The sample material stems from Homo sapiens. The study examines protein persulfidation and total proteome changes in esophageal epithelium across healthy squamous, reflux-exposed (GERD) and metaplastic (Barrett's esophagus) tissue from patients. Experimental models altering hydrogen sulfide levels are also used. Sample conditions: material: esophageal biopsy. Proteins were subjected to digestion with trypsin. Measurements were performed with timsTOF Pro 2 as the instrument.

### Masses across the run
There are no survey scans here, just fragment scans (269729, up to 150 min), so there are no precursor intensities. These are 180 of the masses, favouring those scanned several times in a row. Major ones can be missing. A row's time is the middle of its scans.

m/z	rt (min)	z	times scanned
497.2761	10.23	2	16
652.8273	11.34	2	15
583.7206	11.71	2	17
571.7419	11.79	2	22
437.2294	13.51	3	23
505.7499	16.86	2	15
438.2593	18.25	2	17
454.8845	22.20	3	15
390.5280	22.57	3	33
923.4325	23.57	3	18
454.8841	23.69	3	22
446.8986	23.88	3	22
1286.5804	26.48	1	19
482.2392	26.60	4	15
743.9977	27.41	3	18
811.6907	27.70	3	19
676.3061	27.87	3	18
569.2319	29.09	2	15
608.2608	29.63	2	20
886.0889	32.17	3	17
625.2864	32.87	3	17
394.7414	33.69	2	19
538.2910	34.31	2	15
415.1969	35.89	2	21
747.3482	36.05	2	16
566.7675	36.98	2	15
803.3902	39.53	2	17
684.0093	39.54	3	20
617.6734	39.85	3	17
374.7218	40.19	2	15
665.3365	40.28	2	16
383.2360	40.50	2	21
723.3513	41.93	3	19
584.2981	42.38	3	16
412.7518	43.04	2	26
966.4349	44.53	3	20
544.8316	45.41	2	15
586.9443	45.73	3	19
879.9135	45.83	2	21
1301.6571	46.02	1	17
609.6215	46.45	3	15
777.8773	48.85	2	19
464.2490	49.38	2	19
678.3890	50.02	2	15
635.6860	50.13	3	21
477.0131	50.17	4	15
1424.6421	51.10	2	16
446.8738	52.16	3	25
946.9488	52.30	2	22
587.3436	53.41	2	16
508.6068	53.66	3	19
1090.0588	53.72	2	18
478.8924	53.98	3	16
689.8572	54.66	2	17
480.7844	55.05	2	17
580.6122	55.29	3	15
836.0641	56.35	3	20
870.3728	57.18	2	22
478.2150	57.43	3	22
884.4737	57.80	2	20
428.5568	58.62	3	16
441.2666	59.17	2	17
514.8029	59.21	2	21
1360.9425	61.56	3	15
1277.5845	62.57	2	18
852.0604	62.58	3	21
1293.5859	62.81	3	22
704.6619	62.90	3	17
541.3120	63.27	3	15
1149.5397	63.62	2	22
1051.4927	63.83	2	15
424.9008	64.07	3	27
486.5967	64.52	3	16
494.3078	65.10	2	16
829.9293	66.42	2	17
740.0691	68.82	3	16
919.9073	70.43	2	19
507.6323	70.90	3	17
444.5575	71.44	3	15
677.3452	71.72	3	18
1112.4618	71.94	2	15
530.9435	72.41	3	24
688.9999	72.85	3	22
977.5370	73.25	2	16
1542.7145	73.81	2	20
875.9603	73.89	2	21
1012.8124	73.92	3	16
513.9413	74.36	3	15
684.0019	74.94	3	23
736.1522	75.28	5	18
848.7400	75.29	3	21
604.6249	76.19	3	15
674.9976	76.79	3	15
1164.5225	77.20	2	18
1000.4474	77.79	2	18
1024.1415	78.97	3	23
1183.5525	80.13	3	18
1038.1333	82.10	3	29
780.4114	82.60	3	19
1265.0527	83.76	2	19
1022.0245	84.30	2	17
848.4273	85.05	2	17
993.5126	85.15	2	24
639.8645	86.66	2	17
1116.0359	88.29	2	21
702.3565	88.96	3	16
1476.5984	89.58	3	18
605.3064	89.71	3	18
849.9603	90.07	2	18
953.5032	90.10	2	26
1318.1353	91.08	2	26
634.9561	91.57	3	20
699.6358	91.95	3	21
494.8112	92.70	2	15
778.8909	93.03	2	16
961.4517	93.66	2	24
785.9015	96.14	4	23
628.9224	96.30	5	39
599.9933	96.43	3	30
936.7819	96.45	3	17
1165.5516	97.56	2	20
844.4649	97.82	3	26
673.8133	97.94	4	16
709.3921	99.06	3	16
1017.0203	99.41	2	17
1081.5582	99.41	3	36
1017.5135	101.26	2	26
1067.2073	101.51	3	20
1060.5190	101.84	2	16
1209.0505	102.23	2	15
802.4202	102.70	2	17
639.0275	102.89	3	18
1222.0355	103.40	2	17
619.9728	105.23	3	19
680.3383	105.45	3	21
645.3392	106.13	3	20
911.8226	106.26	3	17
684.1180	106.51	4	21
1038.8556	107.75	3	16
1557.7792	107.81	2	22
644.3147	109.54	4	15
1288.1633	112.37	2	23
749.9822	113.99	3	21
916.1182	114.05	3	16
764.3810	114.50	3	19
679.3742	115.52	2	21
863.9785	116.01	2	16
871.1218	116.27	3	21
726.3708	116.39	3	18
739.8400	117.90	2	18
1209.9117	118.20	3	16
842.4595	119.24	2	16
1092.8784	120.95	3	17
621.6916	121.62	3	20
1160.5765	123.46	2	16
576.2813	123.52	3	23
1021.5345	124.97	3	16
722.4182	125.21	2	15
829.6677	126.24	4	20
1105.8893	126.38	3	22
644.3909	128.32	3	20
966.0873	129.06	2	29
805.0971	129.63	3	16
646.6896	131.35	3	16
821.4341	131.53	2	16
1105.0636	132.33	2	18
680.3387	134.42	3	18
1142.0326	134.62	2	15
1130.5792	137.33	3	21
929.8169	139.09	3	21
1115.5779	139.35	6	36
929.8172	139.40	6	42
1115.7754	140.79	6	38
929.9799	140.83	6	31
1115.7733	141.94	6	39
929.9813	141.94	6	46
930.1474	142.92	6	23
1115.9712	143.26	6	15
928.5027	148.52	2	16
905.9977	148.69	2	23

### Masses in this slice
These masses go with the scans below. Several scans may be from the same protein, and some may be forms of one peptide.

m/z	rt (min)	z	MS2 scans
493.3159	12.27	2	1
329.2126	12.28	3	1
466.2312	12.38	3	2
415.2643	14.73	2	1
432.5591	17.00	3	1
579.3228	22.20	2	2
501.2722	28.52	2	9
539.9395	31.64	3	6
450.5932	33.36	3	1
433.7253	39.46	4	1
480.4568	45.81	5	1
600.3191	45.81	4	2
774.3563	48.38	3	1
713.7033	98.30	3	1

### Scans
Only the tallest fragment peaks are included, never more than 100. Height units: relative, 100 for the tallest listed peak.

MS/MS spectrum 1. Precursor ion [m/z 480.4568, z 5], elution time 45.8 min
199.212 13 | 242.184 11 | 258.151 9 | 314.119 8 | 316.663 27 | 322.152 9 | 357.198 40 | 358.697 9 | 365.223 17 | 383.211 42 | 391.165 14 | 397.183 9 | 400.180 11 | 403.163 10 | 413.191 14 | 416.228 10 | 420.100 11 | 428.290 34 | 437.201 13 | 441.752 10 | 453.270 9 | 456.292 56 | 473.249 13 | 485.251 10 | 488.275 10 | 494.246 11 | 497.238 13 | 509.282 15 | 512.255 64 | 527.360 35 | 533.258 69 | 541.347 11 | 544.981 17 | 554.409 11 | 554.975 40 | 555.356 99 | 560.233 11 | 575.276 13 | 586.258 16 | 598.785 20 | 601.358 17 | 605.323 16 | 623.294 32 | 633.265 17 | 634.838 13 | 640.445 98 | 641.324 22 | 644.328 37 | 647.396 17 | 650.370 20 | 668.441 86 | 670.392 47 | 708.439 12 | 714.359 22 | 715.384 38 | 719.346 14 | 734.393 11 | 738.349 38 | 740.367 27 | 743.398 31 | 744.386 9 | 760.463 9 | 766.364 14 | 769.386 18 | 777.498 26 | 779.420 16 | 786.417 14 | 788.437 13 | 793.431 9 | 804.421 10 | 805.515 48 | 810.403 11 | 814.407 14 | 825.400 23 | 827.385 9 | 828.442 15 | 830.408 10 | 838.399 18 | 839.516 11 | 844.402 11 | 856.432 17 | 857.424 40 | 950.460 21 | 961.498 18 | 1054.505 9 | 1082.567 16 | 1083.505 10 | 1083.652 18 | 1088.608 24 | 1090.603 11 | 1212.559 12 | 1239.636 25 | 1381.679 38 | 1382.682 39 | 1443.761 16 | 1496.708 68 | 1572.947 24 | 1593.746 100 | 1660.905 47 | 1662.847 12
Peak identities: 383.211 -> y3, 413.191 -> y7(2+), 456.292 -> b4, 494.246 -> y4-18, 512.255 -> y4, 527.360 -> a5, 555.356 -> b5, 623.294 -> y5-18, 640.445 -> a6, 668.441 -> b6, 738.349 -> y6, 805.515 -> b7, 825.400 -> y7, 1381.679 -> y12, 1382.682 -> y12 13C, 1443.761 -> b13-17, 1496.708 -> y13, 1593.746 -> y14, 1660.905 -> b15
Peptide call: RSIVVIHPDTGRELSPEEAHR 0.99
Source protein: Periplakin (PPL, O60437)

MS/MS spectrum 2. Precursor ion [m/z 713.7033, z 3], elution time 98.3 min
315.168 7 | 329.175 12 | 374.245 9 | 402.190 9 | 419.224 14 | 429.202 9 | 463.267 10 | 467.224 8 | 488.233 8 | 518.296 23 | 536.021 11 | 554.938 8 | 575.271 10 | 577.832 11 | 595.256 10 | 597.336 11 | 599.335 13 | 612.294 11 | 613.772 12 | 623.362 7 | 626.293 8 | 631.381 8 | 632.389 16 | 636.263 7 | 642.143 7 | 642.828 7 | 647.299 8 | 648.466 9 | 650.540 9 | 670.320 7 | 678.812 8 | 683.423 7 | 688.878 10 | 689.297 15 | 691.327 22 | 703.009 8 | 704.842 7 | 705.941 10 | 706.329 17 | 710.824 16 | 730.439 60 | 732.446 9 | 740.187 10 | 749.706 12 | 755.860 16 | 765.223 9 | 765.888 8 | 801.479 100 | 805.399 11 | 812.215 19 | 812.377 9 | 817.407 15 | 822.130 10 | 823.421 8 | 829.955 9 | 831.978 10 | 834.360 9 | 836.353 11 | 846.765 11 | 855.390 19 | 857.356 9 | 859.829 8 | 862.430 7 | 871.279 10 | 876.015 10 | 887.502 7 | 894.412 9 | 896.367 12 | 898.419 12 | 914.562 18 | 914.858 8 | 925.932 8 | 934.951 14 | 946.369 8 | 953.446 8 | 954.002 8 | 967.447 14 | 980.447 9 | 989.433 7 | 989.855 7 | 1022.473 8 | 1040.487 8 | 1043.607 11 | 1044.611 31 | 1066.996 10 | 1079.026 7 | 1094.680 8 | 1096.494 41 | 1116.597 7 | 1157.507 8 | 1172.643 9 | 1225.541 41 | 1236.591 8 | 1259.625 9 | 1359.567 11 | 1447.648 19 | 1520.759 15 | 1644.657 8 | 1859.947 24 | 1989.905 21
Peak identities: 315.168 -> y3-17, 419.224 -> y4, 518.296 -> y5, 577.832 -> y11-18(2+), 631.381 -> y6, 730.439 -> y7, 801.479 -> y8, 836.353 -> b7-18, 914.562 -> y9, 967.447 -> b8, 1043.607 -> y10, 1096.494 -> b9, 1172.643 -> y11, 1225.541 -> b10, 1859.947 -> y17-17
Peptide call: YVNKDM[Oxidation]SIQ[Deamidated]ELAVLVSGQK 0.90
Source protein: Periplakin (PPL, O60437)

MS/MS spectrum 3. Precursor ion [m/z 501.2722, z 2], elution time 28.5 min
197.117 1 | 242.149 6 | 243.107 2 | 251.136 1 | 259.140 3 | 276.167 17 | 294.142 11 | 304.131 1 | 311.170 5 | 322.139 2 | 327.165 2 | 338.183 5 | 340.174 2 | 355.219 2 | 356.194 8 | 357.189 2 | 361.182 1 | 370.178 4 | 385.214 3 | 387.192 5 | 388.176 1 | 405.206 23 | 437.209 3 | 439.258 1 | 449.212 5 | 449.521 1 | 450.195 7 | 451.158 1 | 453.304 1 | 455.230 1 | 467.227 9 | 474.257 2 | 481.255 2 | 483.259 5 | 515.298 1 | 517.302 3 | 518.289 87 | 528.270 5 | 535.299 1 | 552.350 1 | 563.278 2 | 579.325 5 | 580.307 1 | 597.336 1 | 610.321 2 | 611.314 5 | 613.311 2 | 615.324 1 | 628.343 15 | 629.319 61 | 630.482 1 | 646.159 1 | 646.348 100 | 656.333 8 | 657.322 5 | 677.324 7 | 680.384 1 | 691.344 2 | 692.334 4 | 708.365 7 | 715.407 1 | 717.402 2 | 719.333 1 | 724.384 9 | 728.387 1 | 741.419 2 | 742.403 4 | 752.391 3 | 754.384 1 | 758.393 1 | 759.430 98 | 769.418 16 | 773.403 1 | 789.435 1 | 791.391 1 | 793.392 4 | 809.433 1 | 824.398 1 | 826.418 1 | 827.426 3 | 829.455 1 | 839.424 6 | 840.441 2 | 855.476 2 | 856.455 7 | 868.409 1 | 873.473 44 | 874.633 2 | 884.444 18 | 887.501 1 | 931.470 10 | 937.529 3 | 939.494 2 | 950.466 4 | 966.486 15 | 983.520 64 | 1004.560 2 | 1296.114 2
Peak identities: 242.149 -> LQ internal, 243.107 -> b2, 251.136 -> y4-17(2+), 259.140 -> y2-17, 276.167 -> y2, 338.183 -> b3-18, 356.194 -> b3, 387.192 -> y3-18, 388.176 -> y3-17, 405.206 -> y3, 467.227 -> b4-17, 518.289 -> y4, 579.325 -> b5-18, 580.307 -> b5-17, 597.336 -> b5, 628.343 -> y5-18, 629.319 -> y5-17, 646.348 -> y5, 708.365 -> b6-18, 741.419 -> y6-18, 742.403 -> y6-17, 759.430 -> y6, 827.426 -> b7, 856.455 -> y7-17, 873.473 -> y7
Peptide call: QNLQLETR 0.99
Source protein: Periplakin (PPL, O60437)

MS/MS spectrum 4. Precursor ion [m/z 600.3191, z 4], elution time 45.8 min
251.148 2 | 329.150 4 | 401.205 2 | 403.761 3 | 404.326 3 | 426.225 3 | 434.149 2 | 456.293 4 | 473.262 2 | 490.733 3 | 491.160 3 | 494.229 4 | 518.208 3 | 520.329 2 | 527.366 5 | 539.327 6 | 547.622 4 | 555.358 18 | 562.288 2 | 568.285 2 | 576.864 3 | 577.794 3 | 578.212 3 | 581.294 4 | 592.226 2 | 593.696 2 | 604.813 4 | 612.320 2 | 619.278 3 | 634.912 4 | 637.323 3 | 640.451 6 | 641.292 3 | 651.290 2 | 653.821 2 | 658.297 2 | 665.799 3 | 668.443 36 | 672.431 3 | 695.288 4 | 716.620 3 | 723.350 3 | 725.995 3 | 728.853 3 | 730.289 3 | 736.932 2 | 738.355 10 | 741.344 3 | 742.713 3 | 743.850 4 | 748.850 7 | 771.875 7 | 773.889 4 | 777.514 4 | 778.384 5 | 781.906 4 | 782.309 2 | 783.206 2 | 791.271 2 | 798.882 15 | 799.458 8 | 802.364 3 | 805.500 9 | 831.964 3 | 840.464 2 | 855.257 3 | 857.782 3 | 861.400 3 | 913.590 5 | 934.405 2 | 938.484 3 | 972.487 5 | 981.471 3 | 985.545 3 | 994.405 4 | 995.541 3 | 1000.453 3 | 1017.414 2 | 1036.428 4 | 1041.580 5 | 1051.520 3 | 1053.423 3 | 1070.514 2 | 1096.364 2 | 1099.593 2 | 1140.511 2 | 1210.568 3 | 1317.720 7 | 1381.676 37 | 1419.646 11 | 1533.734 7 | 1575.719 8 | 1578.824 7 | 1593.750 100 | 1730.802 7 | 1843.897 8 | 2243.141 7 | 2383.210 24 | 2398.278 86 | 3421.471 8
The same neutral mass as scan 1, at another charge and at about the same time. Shared peaks include that scan's b4, b5, b6, b7, y6, y12 and y14.
Peak identities: 456.293 -> b4, 527.366 -> a5, 555.358 -> b5, 612.320 -> y10(2+), 640.451 -> a6, 641.292 -> y5, 668.443 -> b6, 738.355 -> y6, 748.850 -> y13(2+), 805.500 -> b7, 938.484 -> y8, 1381.676 -> y12, 1593.750 -> y14, 1730.802 -> y15, 1843.897 -> y16
Peptide call: RSIVVIHPDTGRELSPEEAHR 0.99
Source protein: Periplakin (PPL, O60437)

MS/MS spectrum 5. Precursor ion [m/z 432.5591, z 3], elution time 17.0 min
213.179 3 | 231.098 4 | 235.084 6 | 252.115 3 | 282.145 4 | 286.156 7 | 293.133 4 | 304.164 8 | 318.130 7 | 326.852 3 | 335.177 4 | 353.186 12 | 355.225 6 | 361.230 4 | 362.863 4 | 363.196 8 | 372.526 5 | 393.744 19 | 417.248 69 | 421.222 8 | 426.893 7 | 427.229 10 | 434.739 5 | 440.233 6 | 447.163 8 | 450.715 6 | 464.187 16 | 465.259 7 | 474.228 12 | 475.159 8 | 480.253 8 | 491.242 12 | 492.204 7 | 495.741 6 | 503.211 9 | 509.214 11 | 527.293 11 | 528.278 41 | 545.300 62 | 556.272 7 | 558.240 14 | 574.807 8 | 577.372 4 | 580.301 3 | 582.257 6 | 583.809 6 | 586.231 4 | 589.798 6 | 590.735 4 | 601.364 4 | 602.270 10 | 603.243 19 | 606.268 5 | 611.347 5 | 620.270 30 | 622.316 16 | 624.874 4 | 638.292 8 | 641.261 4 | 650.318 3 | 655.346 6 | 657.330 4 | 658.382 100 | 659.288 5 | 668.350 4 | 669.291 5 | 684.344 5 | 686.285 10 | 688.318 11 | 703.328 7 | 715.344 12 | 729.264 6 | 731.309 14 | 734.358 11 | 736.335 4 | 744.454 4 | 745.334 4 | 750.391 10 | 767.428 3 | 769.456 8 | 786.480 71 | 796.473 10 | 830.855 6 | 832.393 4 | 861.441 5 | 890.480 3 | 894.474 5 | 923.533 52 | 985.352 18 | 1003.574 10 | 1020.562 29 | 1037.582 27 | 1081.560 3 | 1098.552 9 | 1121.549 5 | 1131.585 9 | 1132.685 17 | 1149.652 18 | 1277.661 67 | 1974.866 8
Peak identities: 231.098 -> a2, 286.156 -> y2-18, 304.164 -> y2, 393.744 -> y6(2+), 417.248 -> y3, 426.893 -> prec-17(3+), 527.293 -> y4-18, 528.278 -> y4-17, 545.300 -> y4, 574.807 -> y9-18(2+), 583.809 -> y9(2+), 620.270 -> b5-18, 638.292 -> b5, 658.382 -> y5, 734.358 -> b6-17, 769.456 -> y6-17, 786.480 -> y6, 923.533 -> y7, 1020.562 -> y8-17, 1037.582 -> y8, 1121.549 -> b9
Peptide call: EENHKLQLER 0.99
Source protein: Periplakin (PPL, O60437)

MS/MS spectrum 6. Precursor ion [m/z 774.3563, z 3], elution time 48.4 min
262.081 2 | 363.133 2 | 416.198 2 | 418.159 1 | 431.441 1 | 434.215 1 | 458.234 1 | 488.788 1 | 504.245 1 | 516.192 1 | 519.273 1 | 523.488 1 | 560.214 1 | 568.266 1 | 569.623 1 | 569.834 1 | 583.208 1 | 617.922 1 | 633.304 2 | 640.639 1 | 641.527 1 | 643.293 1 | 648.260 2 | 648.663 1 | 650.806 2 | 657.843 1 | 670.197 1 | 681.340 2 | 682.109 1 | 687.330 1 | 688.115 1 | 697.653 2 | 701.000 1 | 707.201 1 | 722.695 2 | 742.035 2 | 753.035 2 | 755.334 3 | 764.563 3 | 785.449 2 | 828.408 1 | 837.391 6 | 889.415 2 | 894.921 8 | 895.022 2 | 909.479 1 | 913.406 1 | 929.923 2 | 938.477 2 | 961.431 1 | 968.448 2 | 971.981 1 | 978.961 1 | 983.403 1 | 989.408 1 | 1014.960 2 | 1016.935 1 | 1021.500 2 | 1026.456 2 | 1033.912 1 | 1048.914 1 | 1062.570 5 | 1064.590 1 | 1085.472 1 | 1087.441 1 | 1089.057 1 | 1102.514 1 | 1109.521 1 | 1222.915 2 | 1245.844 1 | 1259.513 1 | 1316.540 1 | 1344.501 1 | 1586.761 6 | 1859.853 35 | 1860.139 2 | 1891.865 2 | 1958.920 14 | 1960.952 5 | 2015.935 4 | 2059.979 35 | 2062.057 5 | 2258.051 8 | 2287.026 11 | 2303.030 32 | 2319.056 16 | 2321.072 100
Peak identities: 262.081 -> b2, 363.133 -> b3, 648.260 -> b6, 657.843 -> y10(2+), 687.330 -> y18(3+), 828.408 -> y14-18(2+), 837.391 -> y14(2+), 894.921 -> y15(2+), 989.408 -> b10-18, 1021.500 -> y18-18(2+), 1062.570 -> y8, 1259.513 -> b12, 1586.761 -> y13, 1859.853 -> y16, 1958.920 -> y17, 2059.979 -> y18
Peptide call: NM[Oxidation]TVADSGTNHDSRLW[Oxidation]SLER 0.35
Source protein: Periplakin (PPL, O60437), if the peptide is right

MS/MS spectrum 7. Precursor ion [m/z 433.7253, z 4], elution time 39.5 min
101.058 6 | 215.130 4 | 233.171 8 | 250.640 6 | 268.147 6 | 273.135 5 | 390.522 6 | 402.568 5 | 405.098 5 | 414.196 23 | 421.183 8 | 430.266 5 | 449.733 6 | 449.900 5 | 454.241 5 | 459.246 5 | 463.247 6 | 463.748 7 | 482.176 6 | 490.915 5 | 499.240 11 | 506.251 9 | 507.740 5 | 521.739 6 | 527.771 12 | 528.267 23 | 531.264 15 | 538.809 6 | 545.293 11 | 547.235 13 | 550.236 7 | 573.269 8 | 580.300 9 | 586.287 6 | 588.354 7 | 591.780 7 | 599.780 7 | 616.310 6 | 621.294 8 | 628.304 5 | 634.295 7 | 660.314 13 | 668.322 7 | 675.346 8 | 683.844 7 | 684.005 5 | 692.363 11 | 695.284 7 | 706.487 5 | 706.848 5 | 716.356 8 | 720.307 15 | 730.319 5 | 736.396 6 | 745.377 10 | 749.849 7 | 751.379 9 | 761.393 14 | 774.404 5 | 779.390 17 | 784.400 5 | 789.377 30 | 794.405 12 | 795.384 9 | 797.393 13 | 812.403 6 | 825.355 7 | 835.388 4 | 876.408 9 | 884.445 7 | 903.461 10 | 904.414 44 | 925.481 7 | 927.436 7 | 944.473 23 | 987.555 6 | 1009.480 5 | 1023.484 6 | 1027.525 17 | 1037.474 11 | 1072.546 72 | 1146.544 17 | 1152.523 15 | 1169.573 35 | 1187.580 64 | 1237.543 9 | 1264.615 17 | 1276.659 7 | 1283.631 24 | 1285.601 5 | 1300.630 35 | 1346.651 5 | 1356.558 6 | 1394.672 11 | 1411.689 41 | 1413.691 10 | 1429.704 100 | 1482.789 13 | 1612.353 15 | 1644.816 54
Peak identities: 414.196 -> b4-18, 454.241 -> y7-18(2+), 463.247 -> y7(2+), 527.771 -> y8-18(2+), 528.267 -> b5-17, 545.293 -> b5, 660.314 -> b6, 706.848 -> y11-17(2+), 779.390 -> y12(2+), 789.377 -> b7-18, 794.405 -> y6-18, 795.384 -> y6-17, 812.403 -> y6, 903.461 -> b8-17, 925.481 -> y7, 1072.546 -> y8, 1169.573 -> y9-18, 1187.580 -> y9, 1283.631 -> y10-17, 1411.689 -> y11-18, 1429.704 -> y11, 1644.816 -> y13
Peptide call: SSKELDFLREENHK 0.98
Source protein: Periplakin (PPL, O60437)

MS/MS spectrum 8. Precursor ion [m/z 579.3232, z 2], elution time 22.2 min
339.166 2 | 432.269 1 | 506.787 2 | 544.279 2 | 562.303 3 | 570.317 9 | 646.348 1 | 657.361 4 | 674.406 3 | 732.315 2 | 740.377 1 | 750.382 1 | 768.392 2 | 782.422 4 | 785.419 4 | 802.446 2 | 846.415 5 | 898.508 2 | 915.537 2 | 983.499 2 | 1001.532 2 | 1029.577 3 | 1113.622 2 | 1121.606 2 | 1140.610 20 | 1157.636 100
Relative to scan 3, this peptide measures about 156.10 Da heavier. Shifted by that mass: scan 3's y2 to 432.269 (y3 here), y4 to 674.406 (y5 here), y5 to 802.446 (y6 here), y6 to 915.537 (y7 here), y7 to 1029.577 (y8 here).
Peak identities: 339.166 -> b3-17, 432.269 -> y3, 506.787 -> y8-17(2+), 544.279 -> y4-17, 570.317 -> prec-18(2+), 657.361 -> y5-17, 674.406 -> y5, 785.419 -> y6-17, 802.446 -> y6, 898.508 -> y7-17, 915.537 -> y7, 1029.577 -> y8, 1157.636 -> prec
Peptide call: QNLQLETRR 0.99
Source protein: Periplakin (PPL, O60437)

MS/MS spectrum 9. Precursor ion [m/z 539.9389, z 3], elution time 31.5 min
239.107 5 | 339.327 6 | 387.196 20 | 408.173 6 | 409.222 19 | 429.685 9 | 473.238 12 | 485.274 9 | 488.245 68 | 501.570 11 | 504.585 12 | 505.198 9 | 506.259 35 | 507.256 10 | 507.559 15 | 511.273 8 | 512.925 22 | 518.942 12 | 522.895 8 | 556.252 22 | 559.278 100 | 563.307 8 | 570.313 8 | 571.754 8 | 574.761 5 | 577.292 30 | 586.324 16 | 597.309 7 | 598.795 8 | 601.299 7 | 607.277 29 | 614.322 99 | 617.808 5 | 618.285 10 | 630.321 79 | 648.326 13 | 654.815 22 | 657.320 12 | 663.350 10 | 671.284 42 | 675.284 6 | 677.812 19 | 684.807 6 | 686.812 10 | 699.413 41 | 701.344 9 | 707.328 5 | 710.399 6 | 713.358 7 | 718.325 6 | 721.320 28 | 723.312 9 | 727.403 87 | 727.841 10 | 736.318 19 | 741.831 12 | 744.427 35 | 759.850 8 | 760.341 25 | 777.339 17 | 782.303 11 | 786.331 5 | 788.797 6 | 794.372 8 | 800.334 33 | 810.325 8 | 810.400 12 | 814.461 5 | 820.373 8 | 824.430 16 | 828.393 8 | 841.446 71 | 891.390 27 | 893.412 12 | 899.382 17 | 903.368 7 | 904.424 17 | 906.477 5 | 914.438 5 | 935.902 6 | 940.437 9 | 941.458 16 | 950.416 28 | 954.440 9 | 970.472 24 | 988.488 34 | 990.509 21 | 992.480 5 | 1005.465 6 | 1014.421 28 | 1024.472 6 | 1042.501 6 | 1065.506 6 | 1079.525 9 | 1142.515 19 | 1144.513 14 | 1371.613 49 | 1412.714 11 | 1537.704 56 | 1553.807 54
Peak identities: no ion series assigned
Peptide call: no peptide assigned

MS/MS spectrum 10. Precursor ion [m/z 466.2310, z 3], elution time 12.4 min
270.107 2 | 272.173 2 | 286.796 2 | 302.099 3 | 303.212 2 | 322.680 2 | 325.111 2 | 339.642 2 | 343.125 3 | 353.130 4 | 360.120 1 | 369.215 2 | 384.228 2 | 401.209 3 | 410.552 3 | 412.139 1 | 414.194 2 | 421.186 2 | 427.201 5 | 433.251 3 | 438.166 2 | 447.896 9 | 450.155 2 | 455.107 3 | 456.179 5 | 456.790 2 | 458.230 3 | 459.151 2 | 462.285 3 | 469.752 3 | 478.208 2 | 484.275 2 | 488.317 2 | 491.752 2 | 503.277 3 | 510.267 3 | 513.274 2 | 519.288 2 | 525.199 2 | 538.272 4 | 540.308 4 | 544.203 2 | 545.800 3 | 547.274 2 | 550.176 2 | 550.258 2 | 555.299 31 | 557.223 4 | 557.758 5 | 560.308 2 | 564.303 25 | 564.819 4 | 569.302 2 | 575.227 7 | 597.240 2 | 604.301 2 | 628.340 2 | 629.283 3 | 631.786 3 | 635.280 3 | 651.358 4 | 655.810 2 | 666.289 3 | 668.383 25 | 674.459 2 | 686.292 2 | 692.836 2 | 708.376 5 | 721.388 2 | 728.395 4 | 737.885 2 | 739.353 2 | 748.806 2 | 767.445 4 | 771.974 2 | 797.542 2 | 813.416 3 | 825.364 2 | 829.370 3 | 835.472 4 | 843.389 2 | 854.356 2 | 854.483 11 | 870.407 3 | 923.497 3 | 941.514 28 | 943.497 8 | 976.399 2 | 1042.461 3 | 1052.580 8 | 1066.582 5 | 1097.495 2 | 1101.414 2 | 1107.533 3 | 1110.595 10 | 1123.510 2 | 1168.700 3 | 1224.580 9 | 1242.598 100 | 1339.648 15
Peak identities: 270.107 -> b3, 302.099 -> N[Deamidated]GE internal, 303.212 -> y2, 384.228 -> y6(2+), 401.209 -> y3-17, 438.166 -> b5-18, 456.179 -> b5, 525.199 -> b6-18, 538.272 -> y4-17, 555.299 -> y4, 651.358 -> y5-17, 668.383 -> y5, 767.445 -> y6, 825.364 -> b9-17, 854.483 -> y7, 923.497 -> y8-18, 941.514 -> y8, 1224.580 -> y11-18, 1242.598 -> y11, 1339.648 -> y12
Peptide call: GPN[Deamidated]GESSVIHDRK 0.95
Source protein: Periplakin (PPL, O60437)

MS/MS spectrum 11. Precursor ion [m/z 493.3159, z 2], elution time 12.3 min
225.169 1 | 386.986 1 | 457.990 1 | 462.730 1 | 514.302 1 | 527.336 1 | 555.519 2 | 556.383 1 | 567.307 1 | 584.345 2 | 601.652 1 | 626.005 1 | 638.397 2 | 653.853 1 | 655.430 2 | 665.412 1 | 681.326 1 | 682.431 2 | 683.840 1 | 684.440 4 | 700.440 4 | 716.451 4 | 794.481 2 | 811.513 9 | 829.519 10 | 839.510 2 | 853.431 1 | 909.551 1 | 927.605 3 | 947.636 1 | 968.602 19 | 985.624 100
Peak identities: 584.345 -> b6, 665.412 -> b7-18, 716.451 -> y7, 794.481 -> b8-17, 811.513 -> b8, 829.519 -> y8, 985.624 -> prec
Peptide call: RLGSVAVKR 0.90
Source protein: Periplakin (PPL, O60437)

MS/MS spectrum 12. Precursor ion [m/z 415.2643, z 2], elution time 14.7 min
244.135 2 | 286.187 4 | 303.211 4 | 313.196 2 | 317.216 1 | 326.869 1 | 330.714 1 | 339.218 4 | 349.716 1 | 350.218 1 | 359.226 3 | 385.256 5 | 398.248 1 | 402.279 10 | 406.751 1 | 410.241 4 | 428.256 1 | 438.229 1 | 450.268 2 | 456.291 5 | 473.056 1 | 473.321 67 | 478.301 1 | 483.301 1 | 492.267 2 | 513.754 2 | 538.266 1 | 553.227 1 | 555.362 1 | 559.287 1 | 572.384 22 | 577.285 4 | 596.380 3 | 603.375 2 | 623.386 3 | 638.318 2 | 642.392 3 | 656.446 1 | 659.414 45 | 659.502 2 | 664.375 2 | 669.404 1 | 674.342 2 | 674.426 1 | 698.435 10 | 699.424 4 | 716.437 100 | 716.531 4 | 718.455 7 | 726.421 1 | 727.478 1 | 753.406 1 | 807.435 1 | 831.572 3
Peak identities: 286.187 -> y2-17, 303.211 -> y2, 349.716 -> y7-18(2+), 385.256 -> y3-17, 402.279 -> y3, 406.751 -> prec-17(2+), 410.241 -> b5-18, 456.291 -> y4-17, 473.321 -> y4, 555.362 -> y5-17, 572.384 -> y5, 642.392 -> y6-17, 659.414 -> y6, 698.435 -> y7-18, 716.437 -> y7
Peptide call: LGSVAVKR 0.99
Source protein: Periplakin (PPL, O60437)

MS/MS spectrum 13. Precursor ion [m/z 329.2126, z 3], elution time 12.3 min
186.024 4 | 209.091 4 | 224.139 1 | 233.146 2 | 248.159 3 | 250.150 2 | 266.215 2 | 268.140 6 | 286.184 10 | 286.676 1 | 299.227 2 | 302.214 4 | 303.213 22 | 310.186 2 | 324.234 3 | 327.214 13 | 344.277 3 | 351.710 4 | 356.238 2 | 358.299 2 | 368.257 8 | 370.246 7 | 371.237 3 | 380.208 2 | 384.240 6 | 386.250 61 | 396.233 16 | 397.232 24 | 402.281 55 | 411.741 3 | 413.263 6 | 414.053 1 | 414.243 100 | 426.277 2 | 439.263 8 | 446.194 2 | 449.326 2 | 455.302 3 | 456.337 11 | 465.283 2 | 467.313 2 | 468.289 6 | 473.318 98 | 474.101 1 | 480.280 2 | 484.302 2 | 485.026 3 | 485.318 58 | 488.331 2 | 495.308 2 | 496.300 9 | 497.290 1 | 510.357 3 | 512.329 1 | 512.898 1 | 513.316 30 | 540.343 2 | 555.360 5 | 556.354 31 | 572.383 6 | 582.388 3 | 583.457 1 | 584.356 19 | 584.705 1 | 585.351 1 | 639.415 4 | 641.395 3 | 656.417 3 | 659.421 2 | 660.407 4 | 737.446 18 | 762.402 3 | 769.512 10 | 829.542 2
Against scan 12, this peptide measures about 156.10 Da heavier. Shared peaks include that scan's y2, y3, y4, y5 and y6.
Peak identities: 248.159 -> b5-18(2+), 286.184 -> y2-17, 303.213 -> y2, 310.186 -> b3-17, 327.214 -> b3, 386.250 -> a4, 396.233 -> b4-18, 402.281 -> y3, 414.243 -> b4, 473.318 -> y4, 485.318 -> a5, 495.308 -> b5-18, 513.316 -> b5, 555.360 -> y5-17, 556.354 -> a6, 572.383 -> y5, 584.356 -> b6, 659.421 -> y6, 829.542 -> y8
Peptide call: RLGSVAVKR 0.99
Source protein: Periplakin (PPL, O60437)

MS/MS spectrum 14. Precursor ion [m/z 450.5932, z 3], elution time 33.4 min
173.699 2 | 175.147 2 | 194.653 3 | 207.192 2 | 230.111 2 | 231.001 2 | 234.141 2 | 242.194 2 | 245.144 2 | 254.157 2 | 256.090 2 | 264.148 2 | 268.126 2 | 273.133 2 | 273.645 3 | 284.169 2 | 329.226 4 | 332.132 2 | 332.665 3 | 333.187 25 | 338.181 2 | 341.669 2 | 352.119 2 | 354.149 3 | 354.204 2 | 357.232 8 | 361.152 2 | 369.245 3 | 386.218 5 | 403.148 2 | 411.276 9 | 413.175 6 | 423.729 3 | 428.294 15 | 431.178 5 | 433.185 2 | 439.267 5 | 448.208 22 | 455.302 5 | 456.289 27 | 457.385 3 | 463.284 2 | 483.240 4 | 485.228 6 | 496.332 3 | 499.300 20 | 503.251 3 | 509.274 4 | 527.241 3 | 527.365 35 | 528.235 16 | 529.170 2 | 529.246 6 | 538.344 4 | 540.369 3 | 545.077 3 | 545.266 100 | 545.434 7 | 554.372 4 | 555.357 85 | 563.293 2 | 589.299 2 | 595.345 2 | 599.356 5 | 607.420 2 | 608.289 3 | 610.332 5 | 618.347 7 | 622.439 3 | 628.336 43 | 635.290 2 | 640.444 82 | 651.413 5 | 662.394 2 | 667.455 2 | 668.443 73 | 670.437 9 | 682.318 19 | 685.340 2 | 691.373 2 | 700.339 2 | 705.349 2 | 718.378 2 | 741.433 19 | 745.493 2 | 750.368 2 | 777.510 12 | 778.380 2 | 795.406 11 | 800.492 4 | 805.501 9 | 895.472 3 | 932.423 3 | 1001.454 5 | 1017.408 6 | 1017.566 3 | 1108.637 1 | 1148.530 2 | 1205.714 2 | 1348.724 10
Relative to scan 4, the neutral mass is about 1048.49 Da lighter. Recurring here: scan 4's b4, b5, b6 and b7. Shifted by that mass: scan 4's y12 to 333.187 (y3 here), y14 to 545.266 (y5 here), y15 to 682.318 (y6 here), y16 to 795.406 (y7 here).
Peak identities: 273.133 -> y5(2+), 329.226 -> a3, 332.665 -> y6-18(2+), 333.187 -> y3, 341.669 -> y6(2+), 428.294 -> a4, 431.178 -> y4-17, 439.267 -> b4-17, 448.208 -> y4, 456.289 -> b4, 527.365 -> a5, 528.235 -> y5-17, 538.344 -> b5-17, 545.266 -> y5, 555.357 -> b5, 640.444 -> a6, 651.413 -> b6-17, 668.443 -> b6, 682.318 -> y6, 778.380 -> y7-17, 795.406 -> y7, 805.501 -> b7, 1017.566 -> b9
Peptide call: RSIVVIHPDTGR 0.99
Source protein: Periplakin (PPL, O60437)

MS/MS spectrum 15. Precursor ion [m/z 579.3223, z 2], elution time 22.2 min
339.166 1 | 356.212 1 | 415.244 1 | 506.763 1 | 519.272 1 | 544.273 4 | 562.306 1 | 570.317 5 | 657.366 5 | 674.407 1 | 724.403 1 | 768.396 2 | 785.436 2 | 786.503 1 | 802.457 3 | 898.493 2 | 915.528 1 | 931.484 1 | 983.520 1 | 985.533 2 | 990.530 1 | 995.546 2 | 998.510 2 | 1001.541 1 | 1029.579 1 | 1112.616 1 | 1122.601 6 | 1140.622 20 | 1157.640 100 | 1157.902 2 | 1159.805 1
Same precursor as scan 8 and at about the same time. The peaks in common include that scan's y5, y6, y7 and y8.
Peak identities: 339.166 -> b3-17, 415.244 -> y3-17, 544.273 -> y4-17, 570.317 -> prec-18(2+), 657.366 -> y5-17, 674.407 -> y5, 785.436 -> y6-17, 802.457 -> y6, 898.493 -> y7-17, 915.528 -> y7, 983.520 -> b8, 1029.579 -> y8, 1157.640 -> prec
Peptide call: QNLQLETRR 0.99
Source protein: Periplakin (PPL, O60437)

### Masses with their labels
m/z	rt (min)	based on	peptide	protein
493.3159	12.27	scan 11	RLGSVAVKR	PPL
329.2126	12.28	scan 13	RLGSVAVKR	PPL
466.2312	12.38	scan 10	GPN[Deamidated]GESSVIHDRK	PPL
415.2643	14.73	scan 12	LGSVAVKR	PPL
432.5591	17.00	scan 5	EENHKLQLER	PPL
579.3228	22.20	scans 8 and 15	QNLQLETRR	PPL
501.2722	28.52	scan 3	QNLQLETR	PPL
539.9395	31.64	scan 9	unknown	-
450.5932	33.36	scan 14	RSIVVIHPDTGR	PPL
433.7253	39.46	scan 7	SSKELDFLREENHK	PPL
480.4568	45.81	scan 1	RSIVVIHPDTGRELSPEEAHR	PPL
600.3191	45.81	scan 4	RSIVVIHPDTGRELSPEEAHR	PPL
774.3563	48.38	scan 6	NM[Oxidation]TVADSGTNHDSRLW[Oxidation]SLER (only a guess)	PPL, if the peptide is right
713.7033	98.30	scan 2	YVNKDM[Oxidation]SIQ[Deamidated]ELAVLVSGQK	PPL

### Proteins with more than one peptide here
- Scans 1, 2, 3, 4, 5, 7, 8, 10, 11, 12, 13, 14 and 15: 10 peptides of Periplakin (PPL, O60437). These scans cover residues 1554-1581, 1639-1647, 1656-1676, 1702-1714 and 1738-1756 of its 1756 residues. Scan 6 may belong here too.